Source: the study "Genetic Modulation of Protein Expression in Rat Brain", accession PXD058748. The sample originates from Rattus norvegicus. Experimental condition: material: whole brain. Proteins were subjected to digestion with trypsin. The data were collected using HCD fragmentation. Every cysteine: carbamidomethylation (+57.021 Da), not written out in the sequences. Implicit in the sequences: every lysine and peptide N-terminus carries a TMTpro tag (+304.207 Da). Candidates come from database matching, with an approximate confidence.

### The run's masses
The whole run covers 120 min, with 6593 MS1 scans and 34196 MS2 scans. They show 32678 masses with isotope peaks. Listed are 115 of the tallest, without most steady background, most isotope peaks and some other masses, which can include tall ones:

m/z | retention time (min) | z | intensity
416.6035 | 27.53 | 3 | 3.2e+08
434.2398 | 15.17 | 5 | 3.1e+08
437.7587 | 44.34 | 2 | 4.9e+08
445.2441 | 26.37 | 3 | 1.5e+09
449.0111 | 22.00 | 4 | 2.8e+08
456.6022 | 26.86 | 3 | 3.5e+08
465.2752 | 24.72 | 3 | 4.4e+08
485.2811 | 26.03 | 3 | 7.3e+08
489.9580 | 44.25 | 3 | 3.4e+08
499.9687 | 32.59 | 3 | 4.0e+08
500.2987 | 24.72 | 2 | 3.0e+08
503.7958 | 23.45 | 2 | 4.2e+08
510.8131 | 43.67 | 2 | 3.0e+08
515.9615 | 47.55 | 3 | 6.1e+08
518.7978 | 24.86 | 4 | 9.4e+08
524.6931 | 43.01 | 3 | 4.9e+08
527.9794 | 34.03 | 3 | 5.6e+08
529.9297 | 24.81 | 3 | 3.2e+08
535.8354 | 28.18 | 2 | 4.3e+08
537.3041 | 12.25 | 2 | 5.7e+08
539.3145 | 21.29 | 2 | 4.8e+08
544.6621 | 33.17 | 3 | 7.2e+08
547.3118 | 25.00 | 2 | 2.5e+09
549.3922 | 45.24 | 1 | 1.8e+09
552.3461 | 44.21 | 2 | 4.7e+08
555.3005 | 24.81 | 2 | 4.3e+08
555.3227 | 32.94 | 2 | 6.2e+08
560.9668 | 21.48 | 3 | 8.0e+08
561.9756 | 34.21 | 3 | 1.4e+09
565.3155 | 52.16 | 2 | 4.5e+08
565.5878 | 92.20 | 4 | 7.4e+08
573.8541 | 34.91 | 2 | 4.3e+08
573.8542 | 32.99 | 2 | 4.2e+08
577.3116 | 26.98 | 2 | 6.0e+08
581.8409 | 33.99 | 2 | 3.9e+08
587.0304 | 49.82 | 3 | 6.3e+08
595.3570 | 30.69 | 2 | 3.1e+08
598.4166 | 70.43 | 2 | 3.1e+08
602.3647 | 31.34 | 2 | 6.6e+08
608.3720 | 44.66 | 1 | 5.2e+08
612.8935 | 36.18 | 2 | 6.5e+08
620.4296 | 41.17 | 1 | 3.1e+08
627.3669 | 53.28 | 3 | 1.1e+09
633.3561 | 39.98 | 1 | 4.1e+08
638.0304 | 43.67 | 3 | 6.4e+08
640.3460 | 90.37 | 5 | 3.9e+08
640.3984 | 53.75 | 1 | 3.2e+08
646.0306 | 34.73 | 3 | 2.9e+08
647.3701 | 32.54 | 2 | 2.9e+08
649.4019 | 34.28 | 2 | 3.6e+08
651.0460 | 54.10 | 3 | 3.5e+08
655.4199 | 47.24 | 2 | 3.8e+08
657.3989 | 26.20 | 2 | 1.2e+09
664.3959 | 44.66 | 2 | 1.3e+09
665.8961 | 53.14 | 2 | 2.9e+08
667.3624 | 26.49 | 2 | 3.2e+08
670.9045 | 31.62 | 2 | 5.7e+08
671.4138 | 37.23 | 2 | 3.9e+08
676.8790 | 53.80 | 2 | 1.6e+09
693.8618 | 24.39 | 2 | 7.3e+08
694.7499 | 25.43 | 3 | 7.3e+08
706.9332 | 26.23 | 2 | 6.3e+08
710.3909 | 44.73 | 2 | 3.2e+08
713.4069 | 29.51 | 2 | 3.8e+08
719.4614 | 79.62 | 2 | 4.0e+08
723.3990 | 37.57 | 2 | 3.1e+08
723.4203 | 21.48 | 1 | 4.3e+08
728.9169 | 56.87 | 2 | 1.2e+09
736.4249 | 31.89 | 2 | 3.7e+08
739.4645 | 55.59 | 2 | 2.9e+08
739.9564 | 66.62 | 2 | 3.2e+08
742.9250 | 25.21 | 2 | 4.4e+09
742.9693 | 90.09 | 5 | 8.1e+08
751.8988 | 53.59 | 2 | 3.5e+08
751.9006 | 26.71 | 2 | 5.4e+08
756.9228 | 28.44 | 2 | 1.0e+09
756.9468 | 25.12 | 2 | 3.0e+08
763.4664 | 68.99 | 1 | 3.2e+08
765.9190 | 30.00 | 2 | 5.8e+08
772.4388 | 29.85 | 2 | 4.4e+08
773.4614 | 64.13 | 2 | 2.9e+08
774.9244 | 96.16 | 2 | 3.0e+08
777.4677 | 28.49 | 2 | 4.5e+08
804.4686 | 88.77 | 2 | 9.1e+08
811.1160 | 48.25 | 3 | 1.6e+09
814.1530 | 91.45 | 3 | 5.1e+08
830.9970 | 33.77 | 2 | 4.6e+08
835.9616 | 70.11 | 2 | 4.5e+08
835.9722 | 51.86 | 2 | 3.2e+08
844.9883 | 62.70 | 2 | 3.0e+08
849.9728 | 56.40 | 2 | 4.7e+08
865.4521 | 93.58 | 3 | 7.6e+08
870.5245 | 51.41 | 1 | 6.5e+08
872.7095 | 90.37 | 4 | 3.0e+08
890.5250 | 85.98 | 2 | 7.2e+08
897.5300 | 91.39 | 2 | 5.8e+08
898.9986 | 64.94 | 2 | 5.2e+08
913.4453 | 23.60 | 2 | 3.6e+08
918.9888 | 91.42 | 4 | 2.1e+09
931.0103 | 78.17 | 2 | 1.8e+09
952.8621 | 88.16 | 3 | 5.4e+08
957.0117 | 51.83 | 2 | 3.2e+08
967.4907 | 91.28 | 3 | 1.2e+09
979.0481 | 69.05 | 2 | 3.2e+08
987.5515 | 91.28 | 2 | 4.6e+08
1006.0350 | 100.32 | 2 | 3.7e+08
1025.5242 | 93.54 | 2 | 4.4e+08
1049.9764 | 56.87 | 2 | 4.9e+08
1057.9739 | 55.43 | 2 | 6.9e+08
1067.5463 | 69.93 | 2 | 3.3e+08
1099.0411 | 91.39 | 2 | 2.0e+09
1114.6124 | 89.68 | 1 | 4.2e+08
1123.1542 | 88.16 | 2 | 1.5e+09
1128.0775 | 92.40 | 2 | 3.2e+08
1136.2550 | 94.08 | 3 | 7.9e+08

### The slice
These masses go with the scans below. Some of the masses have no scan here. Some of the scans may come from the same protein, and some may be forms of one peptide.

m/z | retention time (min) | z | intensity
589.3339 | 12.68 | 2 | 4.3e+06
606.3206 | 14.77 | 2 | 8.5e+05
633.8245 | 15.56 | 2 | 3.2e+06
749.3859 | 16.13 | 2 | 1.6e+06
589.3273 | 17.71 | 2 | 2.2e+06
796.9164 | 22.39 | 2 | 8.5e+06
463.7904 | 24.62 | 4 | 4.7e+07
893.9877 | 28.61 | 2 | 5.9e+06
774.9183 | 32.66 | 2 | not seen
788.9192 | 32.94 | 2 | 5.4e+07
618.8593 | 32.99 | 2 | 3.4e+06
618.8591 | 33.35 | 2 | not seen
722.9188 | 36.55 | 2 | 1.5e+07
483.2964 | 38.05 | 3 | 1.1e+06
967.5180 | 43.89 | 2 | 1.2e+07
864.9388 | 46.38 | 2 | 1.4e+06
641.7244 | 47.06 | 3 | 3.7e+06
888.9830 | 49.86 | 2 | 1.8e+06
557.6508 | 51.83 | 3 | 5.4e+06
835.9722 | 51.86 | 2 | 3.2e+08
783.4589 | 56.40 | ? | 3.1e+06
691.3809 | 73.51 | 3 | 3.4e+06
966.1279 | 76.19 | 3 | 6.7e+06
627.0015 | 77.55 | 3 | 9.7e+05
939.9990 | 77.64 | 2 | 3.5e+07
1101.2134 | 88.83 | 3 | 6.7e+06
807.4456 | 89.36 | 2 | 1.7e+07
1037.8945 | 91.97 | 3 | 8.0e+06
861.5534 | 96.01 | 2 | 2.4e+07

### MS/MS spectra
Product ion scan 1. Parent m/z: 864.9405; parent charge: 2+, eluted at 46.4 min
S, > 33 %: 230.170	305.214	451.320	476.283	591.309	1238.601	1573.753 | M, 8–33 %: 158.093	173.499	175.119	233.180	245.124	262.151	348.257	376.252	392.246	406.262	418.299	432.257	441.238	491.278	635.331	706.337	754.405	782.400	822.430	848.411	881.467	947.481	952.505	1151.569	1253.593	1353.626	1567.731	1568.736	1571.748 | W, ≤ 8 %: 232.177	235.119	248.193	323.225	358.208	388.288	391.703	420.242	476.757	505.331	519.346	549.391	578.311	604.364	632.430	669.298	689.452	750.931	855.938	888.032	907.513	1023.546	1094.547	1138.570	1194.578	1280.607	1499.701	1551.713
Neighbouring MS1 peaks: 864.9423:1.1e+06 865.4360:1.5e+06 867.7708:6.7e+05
What each peak is:
175.119,y1
262.151,y2
476.283,y4
591.309,y5
706.337,y6
848.411,y8
947.481,y9
1094.547,y10
1151.569,y11
1238.601,y12
1353.626,y13
376.252,b1
491.278,b2
578.311,b3
635.331,b4
782.400,b5
881.467,b6
952.505,b7
1023.546,b8
1138.570,b9
1253.593,b10
158.093,y1-NH3
245.124,y2-NH3
358.208,y3-NH3
348.257,a1
754.405,a5
855.938,parent-H2O^2
305.214,cleaved tag
Peptide call: ADSGFVAADDTLSR
Confidence in the match: 0.99
Protein: Syntaphilin (Snph, B5DF41)

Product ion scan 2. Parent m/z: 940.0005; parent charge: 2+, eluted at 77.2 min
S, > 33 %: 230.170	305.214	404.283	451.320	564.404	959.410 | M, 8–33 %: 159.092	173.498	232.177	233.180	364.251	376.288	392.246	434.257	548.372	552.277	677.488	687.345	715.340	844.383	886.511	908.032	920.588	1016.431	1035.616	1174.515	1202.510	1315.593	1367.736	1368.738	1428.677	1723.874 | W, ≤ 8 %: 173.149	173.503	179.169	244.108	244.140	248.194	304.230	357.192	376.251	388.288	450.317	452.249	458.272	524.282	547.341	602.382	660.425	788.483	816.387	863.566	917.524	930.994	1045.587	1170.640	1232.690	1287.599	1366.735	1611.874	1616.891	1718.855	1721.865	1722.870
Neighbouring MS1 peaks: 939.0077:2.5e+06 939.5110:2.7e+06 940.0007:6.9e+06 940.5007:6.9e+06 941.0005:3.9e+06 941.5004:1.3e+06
What each peak is:
451.320,y1
564.404,y2
677.488,y3
863.566,y4
920.588,y5
1035.616,y6
392.246,b1
552.277,b2
715.340,b3
844.383,b4
959.410,b5
1016.431,b6
1202.510,b7
1315.593,b8
1428.677,b9
364.251,a1
524.282,a2
687.345,a3
816.387,a4
1174.515,a7
1287.599,a8
930.994,parent-H2O^2
244.108,int GW
357.192,int GWL
159.092,Imm-W
305.214,cleaved tag
Peptide call: SCYEDGWLIK
Confidence in the match: 0.99
Protein: Glycine cleavage system H protein, mitochondrial (Gcsh, Q5I0P2)

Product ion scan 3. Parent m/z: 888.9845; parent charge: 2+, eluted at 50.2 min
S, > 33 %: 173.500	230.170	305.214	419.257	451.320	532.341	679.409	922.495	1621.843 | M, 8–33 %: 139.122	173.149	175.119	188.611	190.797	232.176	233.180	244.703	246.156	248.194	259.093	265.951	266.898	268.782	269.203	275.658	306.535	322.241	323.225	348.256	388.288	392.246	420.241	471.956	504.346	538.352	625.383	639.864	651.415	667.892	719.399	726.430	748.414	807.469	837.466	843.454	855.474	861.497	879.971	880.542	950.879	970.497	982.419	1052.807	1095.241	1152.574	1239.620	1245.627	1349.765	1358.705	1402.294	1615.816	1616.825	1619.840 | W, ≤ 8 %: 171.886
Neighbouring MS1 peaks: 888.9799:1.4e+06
What each peak is:
451.320,y1
538.352,y2
625.383,y3
726.430,y4
855.474,y5
970.497,y6
1245.627,y8
1358.705,y9
419.257,b1
532.341,b2
679.409,b3
807.469,b4
922.495,b5
1239.620,b8
837.466,y5-H2O
504.346,a2
651.415,a3
879.971,parent-H2O^2
305.214,cleaved tag
Peptide call: NLFQDETSSK
Confidence in the match: 0.99
Protein: Zinc finger protein 483 (Zfp483, A6KDV6)

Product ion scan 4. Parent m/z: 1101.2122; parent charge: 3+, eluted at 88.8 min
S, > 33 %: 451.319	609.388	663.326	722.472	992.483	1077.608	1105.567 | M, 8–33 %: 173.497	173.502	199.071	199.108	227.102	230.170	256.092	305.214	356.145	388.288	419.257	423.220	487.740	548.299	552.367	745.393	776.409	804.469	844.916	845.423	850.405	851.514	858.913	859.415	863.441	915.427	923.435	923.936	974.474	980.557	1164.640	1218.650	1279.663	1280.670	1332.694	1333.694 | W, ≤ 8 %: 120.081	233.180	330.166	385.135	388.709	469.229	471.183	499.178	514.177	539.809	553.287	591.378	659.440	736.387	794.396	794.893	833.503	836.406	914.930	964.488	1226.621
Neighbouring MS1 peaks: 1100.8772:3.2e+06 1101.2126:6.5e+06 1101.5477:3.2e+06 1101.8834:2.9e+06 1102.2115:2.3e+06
What each peak is:
451.319,y1
552.367,y2
609.388,y3
722.472,y4
851.514,y5
980.557,y6
1077.608,y7
1164.640,y8
1279.663,y9
419.257,b1
548.299,b2
663.326,b3
776.409,b4
863.441,b5
992.483,b6
1105.567,b7
1218.650,b8
1332.694,b9
591.378,y3-H2O
833.503,y5-H2O
845.423,b5-H2O
974.474,b6-H2O
964.488,a6
199.108,int PE-CO
227.102,int PE
330.166,int LSE
356.145,int PEE
469.229,int PEEL
305.214,cleaved tag
1280.670,y9 iso1
1333.694,b9 iso1
Peptide call: NEDLSELLNGM(ox)DEELDSPEELGTK
Confidence in the match: 0.99
Protein: Ankyrin-3 (Ank3, O70511)

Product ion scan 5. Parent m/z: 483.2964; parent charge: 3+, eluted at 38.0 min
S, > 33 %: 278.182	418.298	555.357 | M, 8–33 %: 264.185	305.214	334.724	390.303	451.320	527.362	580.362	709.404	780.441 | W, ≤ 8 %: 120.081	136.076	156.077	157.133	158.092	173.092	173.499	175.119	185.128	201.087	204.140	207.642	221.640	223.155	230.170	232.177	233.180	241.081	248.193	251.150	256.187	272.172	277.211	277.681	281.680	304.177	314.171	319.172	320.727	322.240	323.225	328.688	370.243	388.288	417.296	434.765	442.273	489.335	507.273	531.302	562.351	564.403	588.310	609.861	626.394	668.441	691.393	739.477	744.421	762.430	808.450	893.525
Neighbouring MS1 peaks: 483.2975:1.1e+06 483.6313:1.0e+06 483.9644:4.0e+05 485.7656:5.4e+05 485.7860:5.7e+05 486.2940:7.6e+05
What each peak is:
451.320,y1
580.362,y2
709.404,y3
780.441,y4
893.525,y5
442.273,b1
221.640,b1^2
555.357,b2
278.182,b2^2
668.441,b3
334.724,b3^2
739.477,b4
370.243,b4^2
434.765,b5^2
562.351,y2-H2O
281.680,y2-H2O^2
691.393,y3-H2O
762.430,y4-H2O
527.362,a2
157.133,int LA-CO
173.092,int AE-CO
185.128,int LA
201.087,int AE
314.171,int LAE
305.214,cleaved tag
Peptide call: HLLAEEK
Confidence in the match: 0.95
Protein: E3 ubiquitin-protein ligase TRIM35 (Trim35, Q5RKG6)

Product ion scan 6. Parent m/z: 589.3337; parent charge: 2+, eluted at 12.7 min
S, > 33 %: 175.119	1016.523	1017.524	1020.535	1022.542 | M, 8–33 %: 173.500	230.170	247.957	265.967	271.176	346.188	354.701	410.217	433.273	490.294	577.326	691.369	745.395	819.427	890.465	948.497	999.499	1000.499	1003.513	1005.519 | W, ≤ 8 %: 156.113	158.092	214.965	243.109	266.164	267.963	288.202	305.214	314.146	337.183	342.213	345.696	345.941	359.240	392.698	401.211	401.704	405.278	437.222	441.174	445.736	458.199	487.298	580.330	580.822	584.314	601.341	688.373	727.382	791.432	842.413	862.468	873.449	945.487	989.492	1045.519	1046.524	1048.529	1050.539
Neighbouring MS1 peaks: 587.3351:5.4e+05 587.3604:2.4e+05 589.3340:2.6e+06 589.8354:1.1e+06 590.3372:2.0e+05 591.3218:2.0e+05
What each peak is:
175.119,y1
288.202,y2
359.240,y3
487.298,y4
601.341,y5
688.373,y6
745.395,y7
433.273,b1
490.294,b2
577.326,b3
691.369,b4
819.427,b5
890.465,b6
158.092,y1-NH3
271.176,y2-NH3
342.213,y3-NH3
584.314,y5-NH3
727.382,y7-H2O
405.278,a1
791.432,a5
862.468,a6
580.330,parent-H2O^2
580.822,parent-NH3^2
314.146,int NQA
305.214,cleaved tag
Peptide call: QGSNQAIR
Confidence in the match: 0.99
Protein: Tricarboxylate transport protein, mitochondrial (Slc25a1, P32089)

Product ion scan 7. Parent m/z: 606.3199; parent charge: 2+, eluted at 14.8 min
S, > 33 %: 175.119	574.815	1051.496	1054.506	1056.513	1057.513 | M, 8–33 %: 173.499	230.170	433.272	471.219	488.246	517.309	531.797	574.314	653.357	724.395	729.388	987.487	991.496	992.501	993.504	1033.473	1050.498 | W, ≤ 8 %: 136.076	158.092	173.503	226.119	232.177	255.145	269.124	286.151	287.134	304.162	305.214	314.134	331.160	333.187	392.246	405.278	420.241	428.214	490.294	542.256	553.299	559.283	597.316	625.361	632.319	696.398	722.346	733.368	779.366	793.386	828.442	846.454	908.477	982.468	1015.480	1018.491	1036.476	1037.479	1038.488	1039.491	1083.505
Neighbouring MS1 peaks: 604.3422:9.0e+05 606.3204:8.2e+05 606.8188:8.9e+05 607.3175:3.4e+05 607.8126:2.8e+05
What each peak is:
175.119,y1
304.162,y2
488.246,y4
559.283,y5
722.346,y6
779.366,y7
433.272,b1
490.294,b2
653.357,b3
724.395,b4
908.477,b6
158.092,y1-NH3
286.151,y2-H2O
287.134,y2-NH3
471.219,y4-NH3
542.256,y5-NH3
405.278,a1
625.361,a3
696.398,a4
597.316,parent-H2O^2
314.134,int PSE
136.076,Imm-Y
305.214,cleaved tag
Peptide call: QGYAPSER
Confidence in the match: 0.99
Protein: Phytanoyl-CoA dioxygenase, peroxisomal (Phyh, P57093)

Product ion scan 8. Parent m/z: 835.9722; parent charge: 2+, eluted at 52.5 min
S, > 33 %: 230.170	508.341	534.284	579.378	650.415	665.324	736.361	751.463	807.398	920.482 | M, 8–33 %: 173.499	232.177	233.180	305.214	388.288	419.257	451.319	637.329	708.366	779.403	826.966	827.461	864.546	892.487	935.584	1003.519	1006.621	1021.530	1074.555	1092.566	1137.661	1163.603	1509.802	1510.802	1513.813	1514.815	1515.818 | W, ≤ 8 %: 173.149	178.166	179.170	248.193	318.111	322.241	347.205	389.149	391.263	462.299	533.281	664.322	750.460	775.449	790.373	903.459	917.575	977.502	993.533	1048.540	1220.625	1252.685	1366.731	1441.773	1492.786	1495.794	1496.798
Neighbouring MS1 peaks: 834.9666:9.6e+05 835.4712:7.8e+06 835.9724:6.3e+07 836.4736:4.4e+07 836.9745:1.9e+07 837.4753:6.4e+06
What each peak is:
451.319,y1
508.341,y2
579.378,y3
650.415,y4
751.463,y5
864.546,y6
935.584,y7
1006.621,y8
1137.661,y9
1252.685,y10
419.257,b1
534.284,b2
665.324,b3
736.361,b4
807.398,b5
920.482,b6
1021.530,b7
1092.566,b8
1163.603,b9
1220.625,b10
917.575,y7-H2O
790.373,b5-NH3
903.459,b6-NH3
1003.519,b7-H2O
1074.555,b8-H2O
391.263,a1
637.329,a3
708.366,a4
779.403,a5
892.487,a6
993.533,a7
826.966,parent-H2O^2
827.461,parent-NH3^2
318.111,int DMA
389.149,int DMAA
305.214,cleaved tag
Peptide call: NDMAALTAAGK
Confidence in the match: 0.99
Protein: ATP synthase F(1) complex subunit gamma, mitochondrial (Atp5f1c, P35435)

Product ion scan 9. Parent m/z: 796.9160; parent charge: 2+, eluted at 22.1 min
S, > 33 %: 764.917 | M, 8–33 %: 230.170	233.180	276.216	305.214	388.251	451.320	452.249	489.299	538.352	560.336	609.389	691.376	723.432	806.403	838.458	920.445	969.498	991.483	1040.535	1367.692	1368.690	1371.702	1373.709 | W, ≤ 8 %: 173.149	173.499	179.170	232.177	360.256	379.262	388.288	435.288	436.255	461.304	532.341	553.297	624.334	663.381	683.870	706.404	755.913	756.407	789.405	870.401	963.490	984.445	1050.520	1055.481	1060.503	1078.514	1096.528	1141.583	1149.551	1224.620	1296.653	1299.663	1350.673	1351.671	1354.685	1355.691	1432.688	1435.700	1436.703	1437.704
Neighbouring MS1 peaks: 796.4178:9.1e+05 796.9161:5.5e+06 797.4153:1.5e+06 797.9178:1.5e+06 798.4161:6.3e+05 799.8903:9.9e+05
What each peak is:
451.320,y1
538.352,y2
609.389,y3
723.432,y4
838.458,y5
969.498,y6
1040.535,y7
1141.583,y8
452.249,b1
553.297,b2
624.334,b3
870.401,b5
984.445,b6
1055.481,b7
706.404,y4-NH3
489.299,b2-CH4SO
560.336,b3-CH4SO
691.376,b4-CH4SO
806.403,b5-CH4SO
920.445,b6-CH4SO
991.483,b7-CH4SO
1078.514,b8-CH4SO
764.917,parent-CH4SO^2
305.214,cleaved tag
Peptide call: M(ox)TAMDNASK
Confidence in the match: 0.99
Protein: ATP synthase F(1) complex subunit gamma, mitochondrial (Atp5f1c, P35435)

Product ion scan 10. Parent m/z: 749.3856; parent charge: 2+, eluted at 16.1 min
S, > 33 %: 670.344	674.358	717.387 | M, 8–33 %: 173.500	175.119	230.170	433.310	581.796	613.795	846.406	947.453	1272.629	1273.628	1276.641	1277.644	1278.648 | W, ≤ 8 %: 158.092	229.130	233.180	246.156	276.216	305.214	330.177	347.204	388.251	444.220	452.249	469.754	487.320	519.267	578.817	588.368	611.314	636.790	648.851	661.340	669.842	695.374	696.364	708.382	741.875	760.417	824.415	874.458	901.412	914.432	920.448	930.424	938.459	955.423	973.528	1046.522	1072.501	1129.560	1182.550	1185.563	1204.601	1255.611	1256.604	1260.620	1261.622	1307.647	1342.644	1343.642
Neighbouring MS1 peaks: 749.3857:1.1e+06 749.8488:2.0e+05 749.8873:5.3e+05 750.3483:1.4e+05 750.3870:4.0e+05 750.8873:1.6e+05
What each peak is:
175.119,y1
246.156,y2
347.204,y3
674.358,y6
846.406,y8
947.453,y9
1046.522,y10
452.249,b1
824.415,b5
938.459,b6
158.092,y1-NH3
229.130,y2-NH3
330.177,y3-NH3
444.220,y4-NH3
930.424,y9-NH3
487.320,b2-CH4SO
588.368,b3-CH4SO
760.417,b5-CH4SO
874.458,b6-CH4SO
920.448,b6-H2O
973.528,b7-CH4SO
717.387,parent-CH4SO^2
305.214,cleaved tag
Peptide call: M(ox)VTGDNVNTAR
Confidence in the match: 0.99
Protein: Isoform XA of Plasma membrane calcium-transporting ATPase 4 (Atp2b4, Q64542-2) (or a close relative)

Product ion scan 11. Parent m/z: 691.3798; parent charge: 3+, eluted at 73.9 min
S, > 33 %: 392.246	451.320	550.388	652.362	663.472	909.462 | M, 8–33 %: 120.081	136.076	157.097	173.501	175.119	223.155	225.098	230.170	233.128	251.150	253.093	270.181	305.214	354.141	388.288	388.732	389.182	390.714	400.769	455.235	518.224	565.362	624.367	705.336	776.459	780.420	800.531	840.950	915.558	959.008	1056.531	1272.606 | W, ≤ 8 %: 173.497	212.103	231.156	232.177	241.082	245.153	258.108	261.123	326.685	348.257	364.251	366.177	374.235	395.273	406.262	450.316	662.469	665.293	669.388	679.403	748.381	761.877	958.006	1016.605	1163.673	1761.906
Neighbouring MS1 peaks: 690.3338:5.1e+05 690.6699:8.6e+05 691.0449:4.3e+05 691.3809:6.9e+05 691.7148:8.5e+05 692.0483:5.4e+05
What each peak is:
451.320,y1
550.388,y2
663.472,y3
800.531,y4
400.769,y4^2
915.558,y5
1016.605,y6
1163.673,y7
840.950,y11^2
392.246,b1
652.362,b3
780.420,b4
909.462,b5
1056.531,b6
1272.606,b8
705.336,b9^2
761.877,b10^2
364.251,a1
624.367,a3
223.155,int HL-CO
225.098,int DH-CO
233.128,int PY-CO
251.150,int HL
253.093,int DH
258.108,int QE
261.123,int PY
354.141,int TDH
366.177,int DHL
389.182,int PYQ
518.224,int PYQE
665.293,int PYQEF
120.081,Imm-F
136.076,Imm-Y
305.214,cleaved tag
Peptide call: SPYQEFTDHLVK
Confidence in the match: 0.99
Protein: Small ribosomal subunit protein uS5 (Rps2, P27952)

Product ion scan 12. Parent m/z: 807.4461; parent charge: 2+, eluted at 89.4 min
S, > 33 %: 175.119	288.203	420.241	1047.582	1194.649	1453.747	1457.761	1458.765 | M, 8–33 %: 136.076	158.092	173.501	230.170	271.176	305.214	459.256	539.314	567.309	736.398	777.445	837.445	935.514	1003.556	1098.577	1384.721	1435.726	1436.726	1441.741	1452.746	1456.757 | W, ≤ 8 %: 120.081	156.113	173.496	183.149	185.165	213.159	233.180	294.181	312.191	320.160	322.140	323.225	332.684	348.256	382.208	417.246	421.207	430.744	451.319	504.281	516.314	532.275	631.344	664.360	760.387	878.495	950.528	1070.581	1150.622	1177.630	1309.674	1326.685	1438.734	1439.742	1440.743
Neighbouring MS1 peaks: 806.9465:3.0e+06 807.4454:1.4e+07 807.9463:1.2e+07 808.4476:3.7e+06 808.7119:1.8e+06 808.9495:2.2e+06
What each peak is:
175.119,y1
288.203,y2
417.246,y3
516.314,y4
736.398,y6
837.445,y7
950.528,y8
1047.582,y9
1194.649,y10
420.241,b1
567.309,b2
664.360,b3
777.445,b4
878.495,b5
935.514,b6
1098.577,b7
1326.685,b9
158.092,y1-NH3
271.176,y2-NH3
1177.630,y10-NH3
539.314,a2
1070.581,a7
294.181,int PLT-H2O
312.191,int PLT
320.160,int GYV
322.140,int TGY
421.207,int TGYV
459.256,int FPLT
532.275,int PLTGY
631.344,int PLTGYV
120.081,Imm-F
136.076,Imm-Y
305.214,cleaved tag
Peptide call: DFPLTGYVELR
Confidence in the match: 0.99
Protein: NADH dehydrogenase [ubiquinone] iron-sulfur protein 3, mitochondrial (Ndufs3, D3ZG43)

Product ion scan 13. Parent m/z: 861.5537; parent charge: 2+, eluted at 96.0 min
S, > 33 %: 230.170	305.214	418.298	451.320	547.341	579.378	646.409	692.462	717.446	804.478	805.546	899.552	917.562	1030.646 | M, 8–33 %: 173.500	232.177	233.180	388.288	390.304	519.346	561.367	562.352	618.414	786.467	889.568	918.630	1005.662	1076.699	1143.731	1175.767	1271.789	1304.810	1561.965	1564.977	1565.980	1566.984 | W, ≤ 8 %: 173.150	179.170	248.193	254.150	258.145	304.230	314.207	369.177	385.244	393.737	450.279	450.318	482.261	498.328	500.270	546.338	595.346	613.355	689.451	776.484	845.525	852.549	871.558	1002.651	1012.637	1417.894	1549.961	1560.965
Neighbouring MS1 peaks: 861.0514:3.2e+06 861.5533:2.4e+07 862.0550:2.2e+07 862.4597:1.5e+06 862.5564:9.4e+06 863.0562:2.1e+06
What each peak is:
451.320,y1
579.378,y2
692.462,y3
805.546,y4
918.630,y5
1005.662,y6
1076.699,y7
1175.767,y8
1304.810,y9
418.298,b1
547.341,b2
646.409,b3
717.446,b4
804.478,b5
917.562,b6
1030.646,b7
1143.731,b8
1271.789,b9
561.367,y2-H2O
562.352,y2-NH3
786.467,b5-H2O
899.552,b6-H2O
1012.637,b7-H2O
390.304,a1
519.346,a2
618.414,a3
689.451,a4
776.484,a5
889.568,a6
1002.651,a7
852.549,parent-H2O^2
258.145,int VAS
314.207,int SLL
385.244,int ASLL
305.214,cleaved tag
Peptide call: LEVASLLLQK
Confidence in the match: 0.99
Protein: Ankyrin-3 (Ank3, O70511)

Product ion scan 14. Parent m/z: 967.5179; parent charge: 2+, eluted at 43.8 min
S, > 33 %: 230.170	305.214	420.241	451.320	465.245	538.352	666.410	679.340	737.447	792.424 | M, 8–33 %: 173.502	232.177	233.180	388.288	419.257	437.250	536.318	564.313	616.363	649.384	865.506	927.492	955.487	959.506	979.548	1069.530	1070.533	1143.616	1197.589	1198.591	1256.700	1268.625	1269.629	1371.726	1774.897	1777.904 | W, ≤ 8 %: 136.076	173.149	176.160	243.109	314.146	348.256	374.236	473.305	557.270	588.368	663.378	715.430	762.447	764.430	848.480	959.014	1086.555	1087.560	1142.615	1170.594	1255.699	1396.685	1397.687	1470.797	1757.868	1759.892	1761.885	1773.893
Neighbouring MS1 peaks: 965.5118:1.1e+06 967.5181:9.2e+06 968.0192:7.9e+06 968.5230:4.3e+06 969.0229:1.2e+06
What each peak is:
451.320,y1
538.352,y2
666.410,y3
737.447,y4
865.506,y5
979.548,y6
1142.615,y7
1255.699,y8
465.245,b1
564.313,b2
679.340,b3
792.424,b4
955.487,b5
1069.530,b6
1197.589,b7
1268.625,b8
1396.685,b9
649.384,y3-NH3
848.480,y5-NH3
437.250,a1
536.318,a2
764.430,a4
927.492,a5
959.014,parent-NH3^2
243.109,int NQ
314.146,int NQA
136.076,Imm-Y
305.214,cleaved tag
Peptide call: CVDLYNQAQSK
Confidence in the match: 0.99
Protein: Growth arrest-specific protein 7 (Gas7, O55148)

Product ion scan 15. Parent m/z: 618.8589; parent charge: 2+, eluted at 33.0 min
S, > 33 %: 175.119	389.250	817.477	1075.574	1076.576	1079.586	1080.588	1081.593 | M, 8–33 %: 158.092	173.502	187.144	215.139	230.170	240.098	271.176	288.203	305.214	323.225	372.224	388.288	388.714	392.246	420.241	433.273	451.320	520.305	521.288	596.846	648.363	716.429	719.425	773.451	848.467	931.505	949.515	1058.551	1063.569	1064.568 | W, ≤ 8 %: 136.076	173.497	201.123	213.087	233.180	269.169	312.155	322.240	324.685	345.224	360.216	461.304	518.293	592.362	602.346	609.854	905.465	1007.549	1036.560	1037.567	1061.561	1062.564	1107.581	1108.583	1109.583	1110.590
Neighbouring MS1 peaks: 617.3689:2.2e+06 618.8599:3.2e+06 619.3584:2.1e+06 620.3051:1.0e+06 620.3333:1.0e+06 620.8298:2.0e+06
What each peak is:
175.119,y1
288.203,y2
389.250,y3
518.293,y4
716.429,y6
817.477,y7
420.241,b1
521.288,b2
719.425,b4
848.467,b5
949.515,b6
158.092,y1-NH3
271.176,y2-NH3
372.224,y3-NH3
602.346,b3-H2O
931.505,b6-H2O
392.246,a1
592.362,a3
609.854,parent-H2O^2
187.144,int TI-CO
201.123,int TV
215.139,int TI
305.214,cleaved tag
Peptide call: DTVVETIR
Confidence in the match: 0.99
Protein: Murinoglobulin-2 (Mug2, Q6IE52)

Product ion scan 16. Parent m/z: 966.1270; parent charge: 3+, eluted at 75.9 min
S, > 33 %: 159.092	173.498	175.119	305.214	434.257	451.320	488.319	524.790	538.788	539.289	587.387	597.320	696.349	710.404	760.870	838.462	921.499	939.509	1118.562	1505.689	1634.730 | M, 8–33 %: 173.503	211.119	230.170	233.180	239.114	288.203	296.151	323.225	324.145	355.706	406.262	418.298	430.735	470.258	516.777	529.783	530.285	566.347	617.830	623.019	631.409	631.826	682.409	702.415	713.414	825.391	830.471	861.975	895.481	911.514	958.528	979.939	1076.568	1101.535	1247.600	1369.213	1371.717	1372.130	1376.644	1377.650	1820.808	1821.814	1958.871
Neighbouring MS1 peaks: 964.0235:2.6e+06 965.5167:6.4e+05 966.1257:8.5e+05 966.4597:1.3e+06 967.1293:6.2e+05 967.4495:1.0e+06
What each peak is:
175.119,y1
288.203,y2
488.319,y4
587.387,y5
702.415,y6
830.471,y7
958.528,y8
1118.562,y9
1247.600,y10
1376.644,y11
1505.689,y12
1634.730,y13
1820.808,y14
434.257,b1
597.320,b2
710.404,b3
838.462,b4
939.509,b5
1076.568,b6
538.788,b6^2
631.826,b7^2
696.349,b8^2
760.870,b9^2
825.391,b10^2
1101.535,y9-NH3
921.499,b5-H2O
529.783,b6-H2O^2
406.262,a1
682.409,a3
911.514,a5
211.119,int TH-CO
239.114,int TH
296.151,int HW-CO
324.145,int HW
159.092,Imm-W
305.214,cleaved tag
530.285,b6-H2O^2 iso1
539.289,b6^2 iso1
1377.650,y11 iso1
1821.814,y14 iso1
Peptide call: EYLQTHWEEEECQQDVSLLR
Confidence in the match: 0.99
Protein: Enolase-phosphatase E1 (Enoph1, Q5PPH0)

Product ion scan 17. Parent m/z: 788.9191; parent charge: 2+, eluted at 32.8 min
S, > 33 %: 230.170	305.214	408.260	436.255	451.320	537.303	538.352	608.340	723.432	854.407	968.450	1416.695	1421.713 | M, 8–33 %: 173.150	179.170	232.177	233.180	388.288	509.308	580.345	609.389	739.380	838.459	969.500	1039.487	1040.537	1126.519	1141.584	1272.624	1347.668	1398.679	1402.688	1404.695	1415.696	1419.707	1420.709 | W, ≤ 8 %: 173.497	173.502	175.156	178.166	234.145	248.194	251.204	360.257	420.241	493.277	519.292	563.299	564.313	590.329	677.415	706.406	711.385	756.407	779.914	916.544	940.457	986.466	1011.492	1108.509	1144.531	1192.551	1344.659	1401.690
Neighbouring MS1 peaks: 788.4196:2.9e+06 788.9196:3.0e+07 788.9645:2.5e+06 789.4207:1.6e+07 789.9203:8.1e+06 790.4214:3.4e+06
Against scan 9, the neutral mass is about 15.99 Da lighter. Recurring here: that scan's y1, y2, y3, y4, y5, y6, y7 and y8. Shifted by that mass: scan 9's b1 to 436.255, b2 to 537.303, b3 to 608.340, b5 to 854.407, b6 to 968.450.
What each peak is:
451.320,y1
538.352,y2
609.389,y3
723.432,y4
838.459,y5
969.500,y6
1040.537,y7
1141.584,y8
436.255,b1
537.303,b2
608.340,b3
739.380,b4
854.407,b5
968.450,b6
1039.487,b7
1126.519,b8
706.406,y4-NH3
519.292,b2-H2O
590.329,b3-H2O
1108.509,b8-H2O
408.260,a1
509.308,a2
580.345,a3
711.385,a4
940.457,a6
1011.492,a7
779.914,parent-H2O^2
305.214,cleaved tag
Peptide call: MTAMDNASK
Confidence in the match: 0.99
Protein: ATP synthase F(1) complex subunit gamma, mitochondrial (Atp5f1c, P35435)

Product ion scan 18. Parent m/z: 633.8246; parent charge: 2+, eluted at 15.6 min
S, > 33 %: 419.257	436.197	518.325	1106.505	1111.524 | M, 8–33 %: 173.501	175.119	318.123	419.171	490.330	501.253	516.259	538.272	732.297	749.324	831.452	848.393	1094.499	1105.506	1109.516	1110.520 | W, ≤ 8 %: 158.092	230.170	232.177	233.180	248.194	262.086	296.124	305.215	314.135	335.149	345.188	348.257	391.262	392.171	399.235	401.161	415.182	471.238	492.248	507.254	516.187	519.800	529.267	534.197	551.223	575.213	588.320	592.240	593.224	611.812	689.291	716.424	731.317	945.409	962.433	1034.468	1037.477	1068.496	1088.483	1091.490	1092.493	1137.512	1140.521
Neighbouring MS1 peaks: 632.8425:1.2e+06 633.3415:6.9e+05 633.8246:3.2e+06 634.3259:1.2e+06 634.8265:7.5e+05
What each peak is:
175.119,y1
335.149,y2
436.197,y3
551.223,y4
749.324,y6
848.393,y7
419.257,b1
518.325,b2
716.424,b4
831.452,b5
158.092,y1-NH3
318.123,y2-NH3
419.171,y3-NH3
534.197,y4-NH3
731.317,y6-H2O
732.297,y6-NH3
391.262,a1
490.330,a2
262.086,int TC
296.124,int PTD-H2O
314.135,int PTD
415.182,int PTDT
575.213,int PTDTC
305.215,cleaved tag
Peptide call: NVPTDTCR
Confidence in the match: 0.99
Protein: E3 ubiquitin-protein ligase RNF34 (Rnf34, Q6AYH3)

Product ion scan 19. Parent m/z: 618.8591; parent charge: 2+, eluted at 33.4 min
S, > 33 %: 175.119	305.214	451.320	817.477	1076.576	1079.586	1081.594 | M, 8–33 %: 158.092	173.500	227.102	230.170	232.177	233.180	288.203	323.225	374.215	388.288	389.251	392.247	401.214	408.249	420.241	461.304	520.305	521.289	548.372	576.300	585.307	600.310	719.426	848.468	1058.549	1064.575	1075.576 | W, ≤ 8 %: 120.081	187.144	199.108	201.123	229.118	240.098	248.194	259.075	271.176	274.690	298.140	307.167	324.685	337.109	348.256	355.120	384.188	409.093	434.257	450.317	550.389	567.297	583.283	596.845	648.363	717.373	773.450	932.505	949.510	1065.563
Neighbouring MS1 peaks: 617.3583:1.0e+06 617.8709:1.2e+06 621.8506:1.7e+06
The same precursor as scan 15 and at about the same time. Shared peaks include that scan's b2, b4, b5, b6, y1, y2, y3 and y7.
What each peak is:
175.119,y1
288.203,y2
389.251,y3
817.477,y7
420.241,b1
521.289,b2
719.426,b4
848.468,b5
949.510,b6
158.092,y1-NH3
271.176,y2-NH3
392.247,a1
305.214,cleaved tag
Peptide call: DTVVETIR
Confidence in the match: 0.98
Protein: Murinoglobulin-2 (Mug2, Q6IE52)

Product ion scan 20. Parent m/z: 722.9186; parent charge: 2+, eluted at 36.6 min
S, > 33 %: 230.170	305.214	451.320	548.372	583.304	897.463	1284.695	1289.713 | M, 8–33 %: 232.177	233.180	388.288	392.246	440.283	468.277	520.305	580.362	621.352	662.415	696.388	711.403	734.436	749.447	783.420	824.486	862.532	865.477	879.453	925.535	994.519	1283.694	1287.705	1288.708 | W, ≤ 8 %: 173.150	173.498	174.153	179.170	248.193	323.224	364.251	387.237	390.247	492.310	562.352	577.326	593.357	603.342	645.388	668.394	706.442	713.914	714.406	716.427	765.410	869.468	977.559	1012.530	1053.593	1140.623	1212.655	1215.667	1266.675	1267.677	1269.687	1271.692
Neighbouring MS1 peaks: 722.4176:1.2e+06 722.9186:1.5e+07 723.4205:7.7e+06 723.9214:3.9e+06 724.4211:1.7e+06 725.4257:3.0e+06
What each peak is:
451.320,y1
580.362,y2
711.403,y3
824.486,y4
925.535,y5
1053.593,y6
392.246,b1
520.305,b2
621.352,b3
734.436,b4
865.477,b5
994.519,b6
562.352,y2-H2O
603.342,b3-H2O
716.427,b4-H2O
364.251,a1
492.310,a2
593.357,a3
706.442,a4
713.914,parent-H2O^2
714.406,parent-NH3^2
305.214,cleaved tag
Peptide call: SQTLMEK
Confidence in the match: 0.99
Protein: Early endosome antigen 1 (Eea1, A0A8I6AIN6)

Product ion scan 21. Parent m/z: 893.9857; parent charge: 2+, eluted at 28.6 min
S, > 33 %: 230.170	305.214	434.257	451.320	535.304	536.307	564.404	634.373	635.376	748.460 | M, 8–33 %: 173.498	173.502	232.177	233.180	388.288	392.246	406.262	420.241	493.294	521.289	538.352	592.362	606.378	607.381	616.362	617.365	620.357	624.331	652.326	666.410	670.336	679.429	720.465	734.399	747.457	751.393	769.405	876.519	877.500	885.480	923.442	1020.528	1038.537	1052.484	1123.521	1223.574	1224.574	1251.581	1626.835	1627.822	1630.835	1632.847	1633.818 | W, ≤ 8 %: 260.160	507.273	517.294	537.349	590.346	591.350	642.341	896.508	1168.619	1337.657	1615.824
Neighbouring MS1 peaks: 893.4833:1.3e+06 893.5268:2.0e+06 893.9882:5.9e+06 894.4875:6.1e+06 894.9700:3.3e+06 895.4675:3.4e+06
What each peak is:
451.320,y1
564.404,y2
679.429,y3
392.246,b1
521.289,b2
620.357,b3
734.399,b4
1223.574,b9
877.500,y5-H2O
493.294,a2
592.362,a3
885.480,parent-NH3^2
305.214,cleaved tag
Peptide call: SEVNGTSEDIK
Confidence in the match: 0.99
Protein: Luc7-like protein (Luc7l3, D3ZFB2)

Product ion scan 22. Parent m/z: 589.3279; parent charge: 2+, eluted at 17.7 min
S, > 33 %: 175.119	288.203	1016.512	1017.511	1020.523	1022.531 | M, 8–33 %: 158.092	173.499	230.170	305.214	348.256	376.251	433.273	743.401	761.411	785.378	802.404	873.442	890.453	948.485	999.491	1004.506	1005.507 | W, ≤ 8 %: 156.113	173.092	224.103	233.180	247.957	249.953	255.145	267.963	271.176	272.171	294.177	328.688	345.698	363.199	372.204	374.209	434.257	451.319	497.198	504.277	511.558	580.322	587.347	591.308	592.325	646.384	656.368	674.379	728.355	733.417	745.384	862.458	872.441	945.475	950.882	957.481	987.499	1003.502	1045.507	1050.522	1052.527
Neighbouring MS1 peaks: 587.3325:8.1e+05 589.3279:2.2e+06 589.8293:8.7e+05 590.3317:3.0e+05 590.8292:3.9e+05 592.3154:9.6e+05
What each peak is:
175.119,y1
288.203,y2
504.277,y4
591.308,y5
745.384,y7
802.404,y8
376.251,b1
433.273,b2
587.347,b4
674.379,b5
761.411,b6
890.453,b7
158.092,y1-NH3
271.176,y2-NH3
728.355,y7-NH3
785.378,y8-NH3
656.368,b5-H2O
743.401,b6-H2O
872.441,b7-H2O
348.256,a1
646.384,a5
733.417,a6
862.458,a7
580.322,parent-H2O^2
305.214,cleaved tag
Peptide call: AGPGSSELR
Confidence in the match: 0.99
Protein: Complement C1q tumor necrosis factor-related protein 4 (C1qtnf4, A6HN85)

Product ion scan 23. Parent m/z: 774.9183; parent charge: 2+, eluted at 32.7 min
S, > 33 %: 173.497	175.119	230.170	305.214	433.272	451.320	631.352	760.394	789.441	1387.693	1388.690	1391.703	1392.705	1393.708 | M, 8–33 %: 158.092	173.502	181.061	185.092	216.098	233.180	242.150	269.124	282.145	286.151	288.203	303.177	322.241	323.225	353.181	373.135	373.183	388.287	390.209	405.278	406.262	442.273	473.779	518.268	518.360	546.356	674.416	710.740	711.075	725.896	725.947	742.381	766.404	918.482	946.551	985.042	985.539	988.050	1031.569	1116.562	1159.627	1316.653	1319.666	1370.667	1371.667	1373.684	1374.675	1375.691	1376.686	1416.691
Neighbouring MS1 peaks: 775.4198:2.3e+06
What each peak is:
175.119,y1
303.177,y2
390.209,y3
518.268,y4
631.352,y5
760.394,y6
1116.562,y9
433.272,b1
546.356,b2
674.416,b3
789.441,b4
918.482,b5
1031.569,b6
1159.627,b7
158.092,y1-NH3
286.151,y2-NH3
373.183,y3-NH3
742.381,y6-H2O
405.278,a1
518.360,a2
766.404,parent-NH3^2
373.135,int QDE
305.214,cleaved tag
Peptide call: QLQDELQSQR
Confidence in the match: 0.99
Protein: Ankycorbin (Rai14, Q5U312)

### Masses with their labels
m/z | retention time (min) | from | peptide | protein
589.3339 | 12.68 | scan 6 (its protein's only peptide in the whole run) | QGSNQAIR | Slc25a1 (rests on one peptide)
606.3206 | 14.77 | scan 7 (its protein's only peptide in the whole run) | QGYAPSER | Phyh (rests on one peptide)
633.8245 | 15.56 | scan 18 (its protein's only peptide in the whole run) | NVPTDTCR | Rnf34 (rests on one peptide)
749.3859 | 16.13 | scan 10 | M(ox)VTGDNVNTAR | Atp2b4 (or a close relative)
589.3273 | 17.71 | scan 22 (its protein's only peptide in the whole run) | AGPGSSELR | C1qtnf4 (rests on one peptide)
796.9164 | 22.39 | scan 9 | M(ox)TAMDNASK | Atp5f1c
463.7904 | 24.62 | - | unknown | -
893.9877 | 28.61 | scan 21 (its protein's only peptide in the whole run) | SEVNGTSEDIK | Luc7l3 (rests on one peptide)
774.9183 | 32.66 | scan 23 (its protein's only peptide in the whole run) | QLQDELQSQR | Rai14 (rests on one peptide)
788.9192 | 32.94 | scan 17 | MTAMDNASK | Atp5f1c
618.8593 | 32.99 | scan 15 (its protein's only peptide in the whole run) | DTVVETIR | Mug2 (rests on one peptide)
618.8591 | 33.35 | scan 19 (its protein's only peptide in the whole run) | DTVVETIR | Mug2 (rests on one peptide)
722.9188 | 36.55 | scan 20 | SQTLMEK | Eea1
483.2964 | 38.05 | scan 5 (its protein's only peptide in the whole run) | HLLAEEK | Trim35 (rests on one peptide)
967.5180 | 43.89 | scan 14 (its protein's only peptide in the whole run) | CVDLYNQAQSK | Gas7 (rests on one peptide)
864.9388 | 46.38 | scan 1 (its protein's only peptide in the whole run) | ADSGFVAADDTLSR | Snph (rests on one peptide)
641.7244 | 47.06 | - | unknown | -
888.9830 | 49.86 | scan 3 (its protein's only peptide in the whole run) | NLFQDETSSK | Zfp483 (rests on one peptide)
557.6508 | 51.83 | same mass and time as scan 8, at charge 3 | NDMAALTAAGK | Atp5f1c
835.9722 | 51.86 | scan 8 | NDMAALTAAGK | Atp5f1c
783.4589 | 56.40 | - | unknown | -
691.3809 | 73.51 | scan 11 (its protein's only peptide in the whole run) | SPYQEFTDHLVK | Rps2 (rests on one peptide)
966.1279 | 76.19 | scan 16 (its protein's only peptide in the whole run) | EYLQTHWEEEECQQDVSLLR | Enoph1 (rests on one peptide)
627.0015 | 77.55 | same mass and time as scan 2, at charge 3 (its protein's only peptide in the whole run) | SCYEDGWLIK | Gcsh (rests on one peptide)
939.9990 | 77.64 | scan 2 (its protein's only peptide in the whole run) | SCYEDGWLIK | Gcsh (rests on one peptide)
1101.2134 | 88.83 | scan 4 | NEDLSELLNGM(ox)DEELDSPEELGTK | Ank3
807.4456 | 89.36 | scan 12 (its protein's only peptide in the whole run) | DFPLTGYVELR | Ndufs3 (rests on one peptide)
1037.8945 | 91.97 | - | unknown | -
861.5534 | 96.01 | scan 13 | LEVASLLLQK | Ank3

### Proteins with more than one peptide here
- Scans 4 and 13: 2 peptides of Ankyrin-3 (Ank3, O70511). These scans cover residues 586-595 and 1105-1128 of its 2622 residues.
- Scans 8, 9 and 17: 2 peptides of ATP synthase F(1) complex subunit gamma, mitochondrial (Atp5f1c, P35435). These scans cover residues 91-101 and 229-237 of its 273 residues.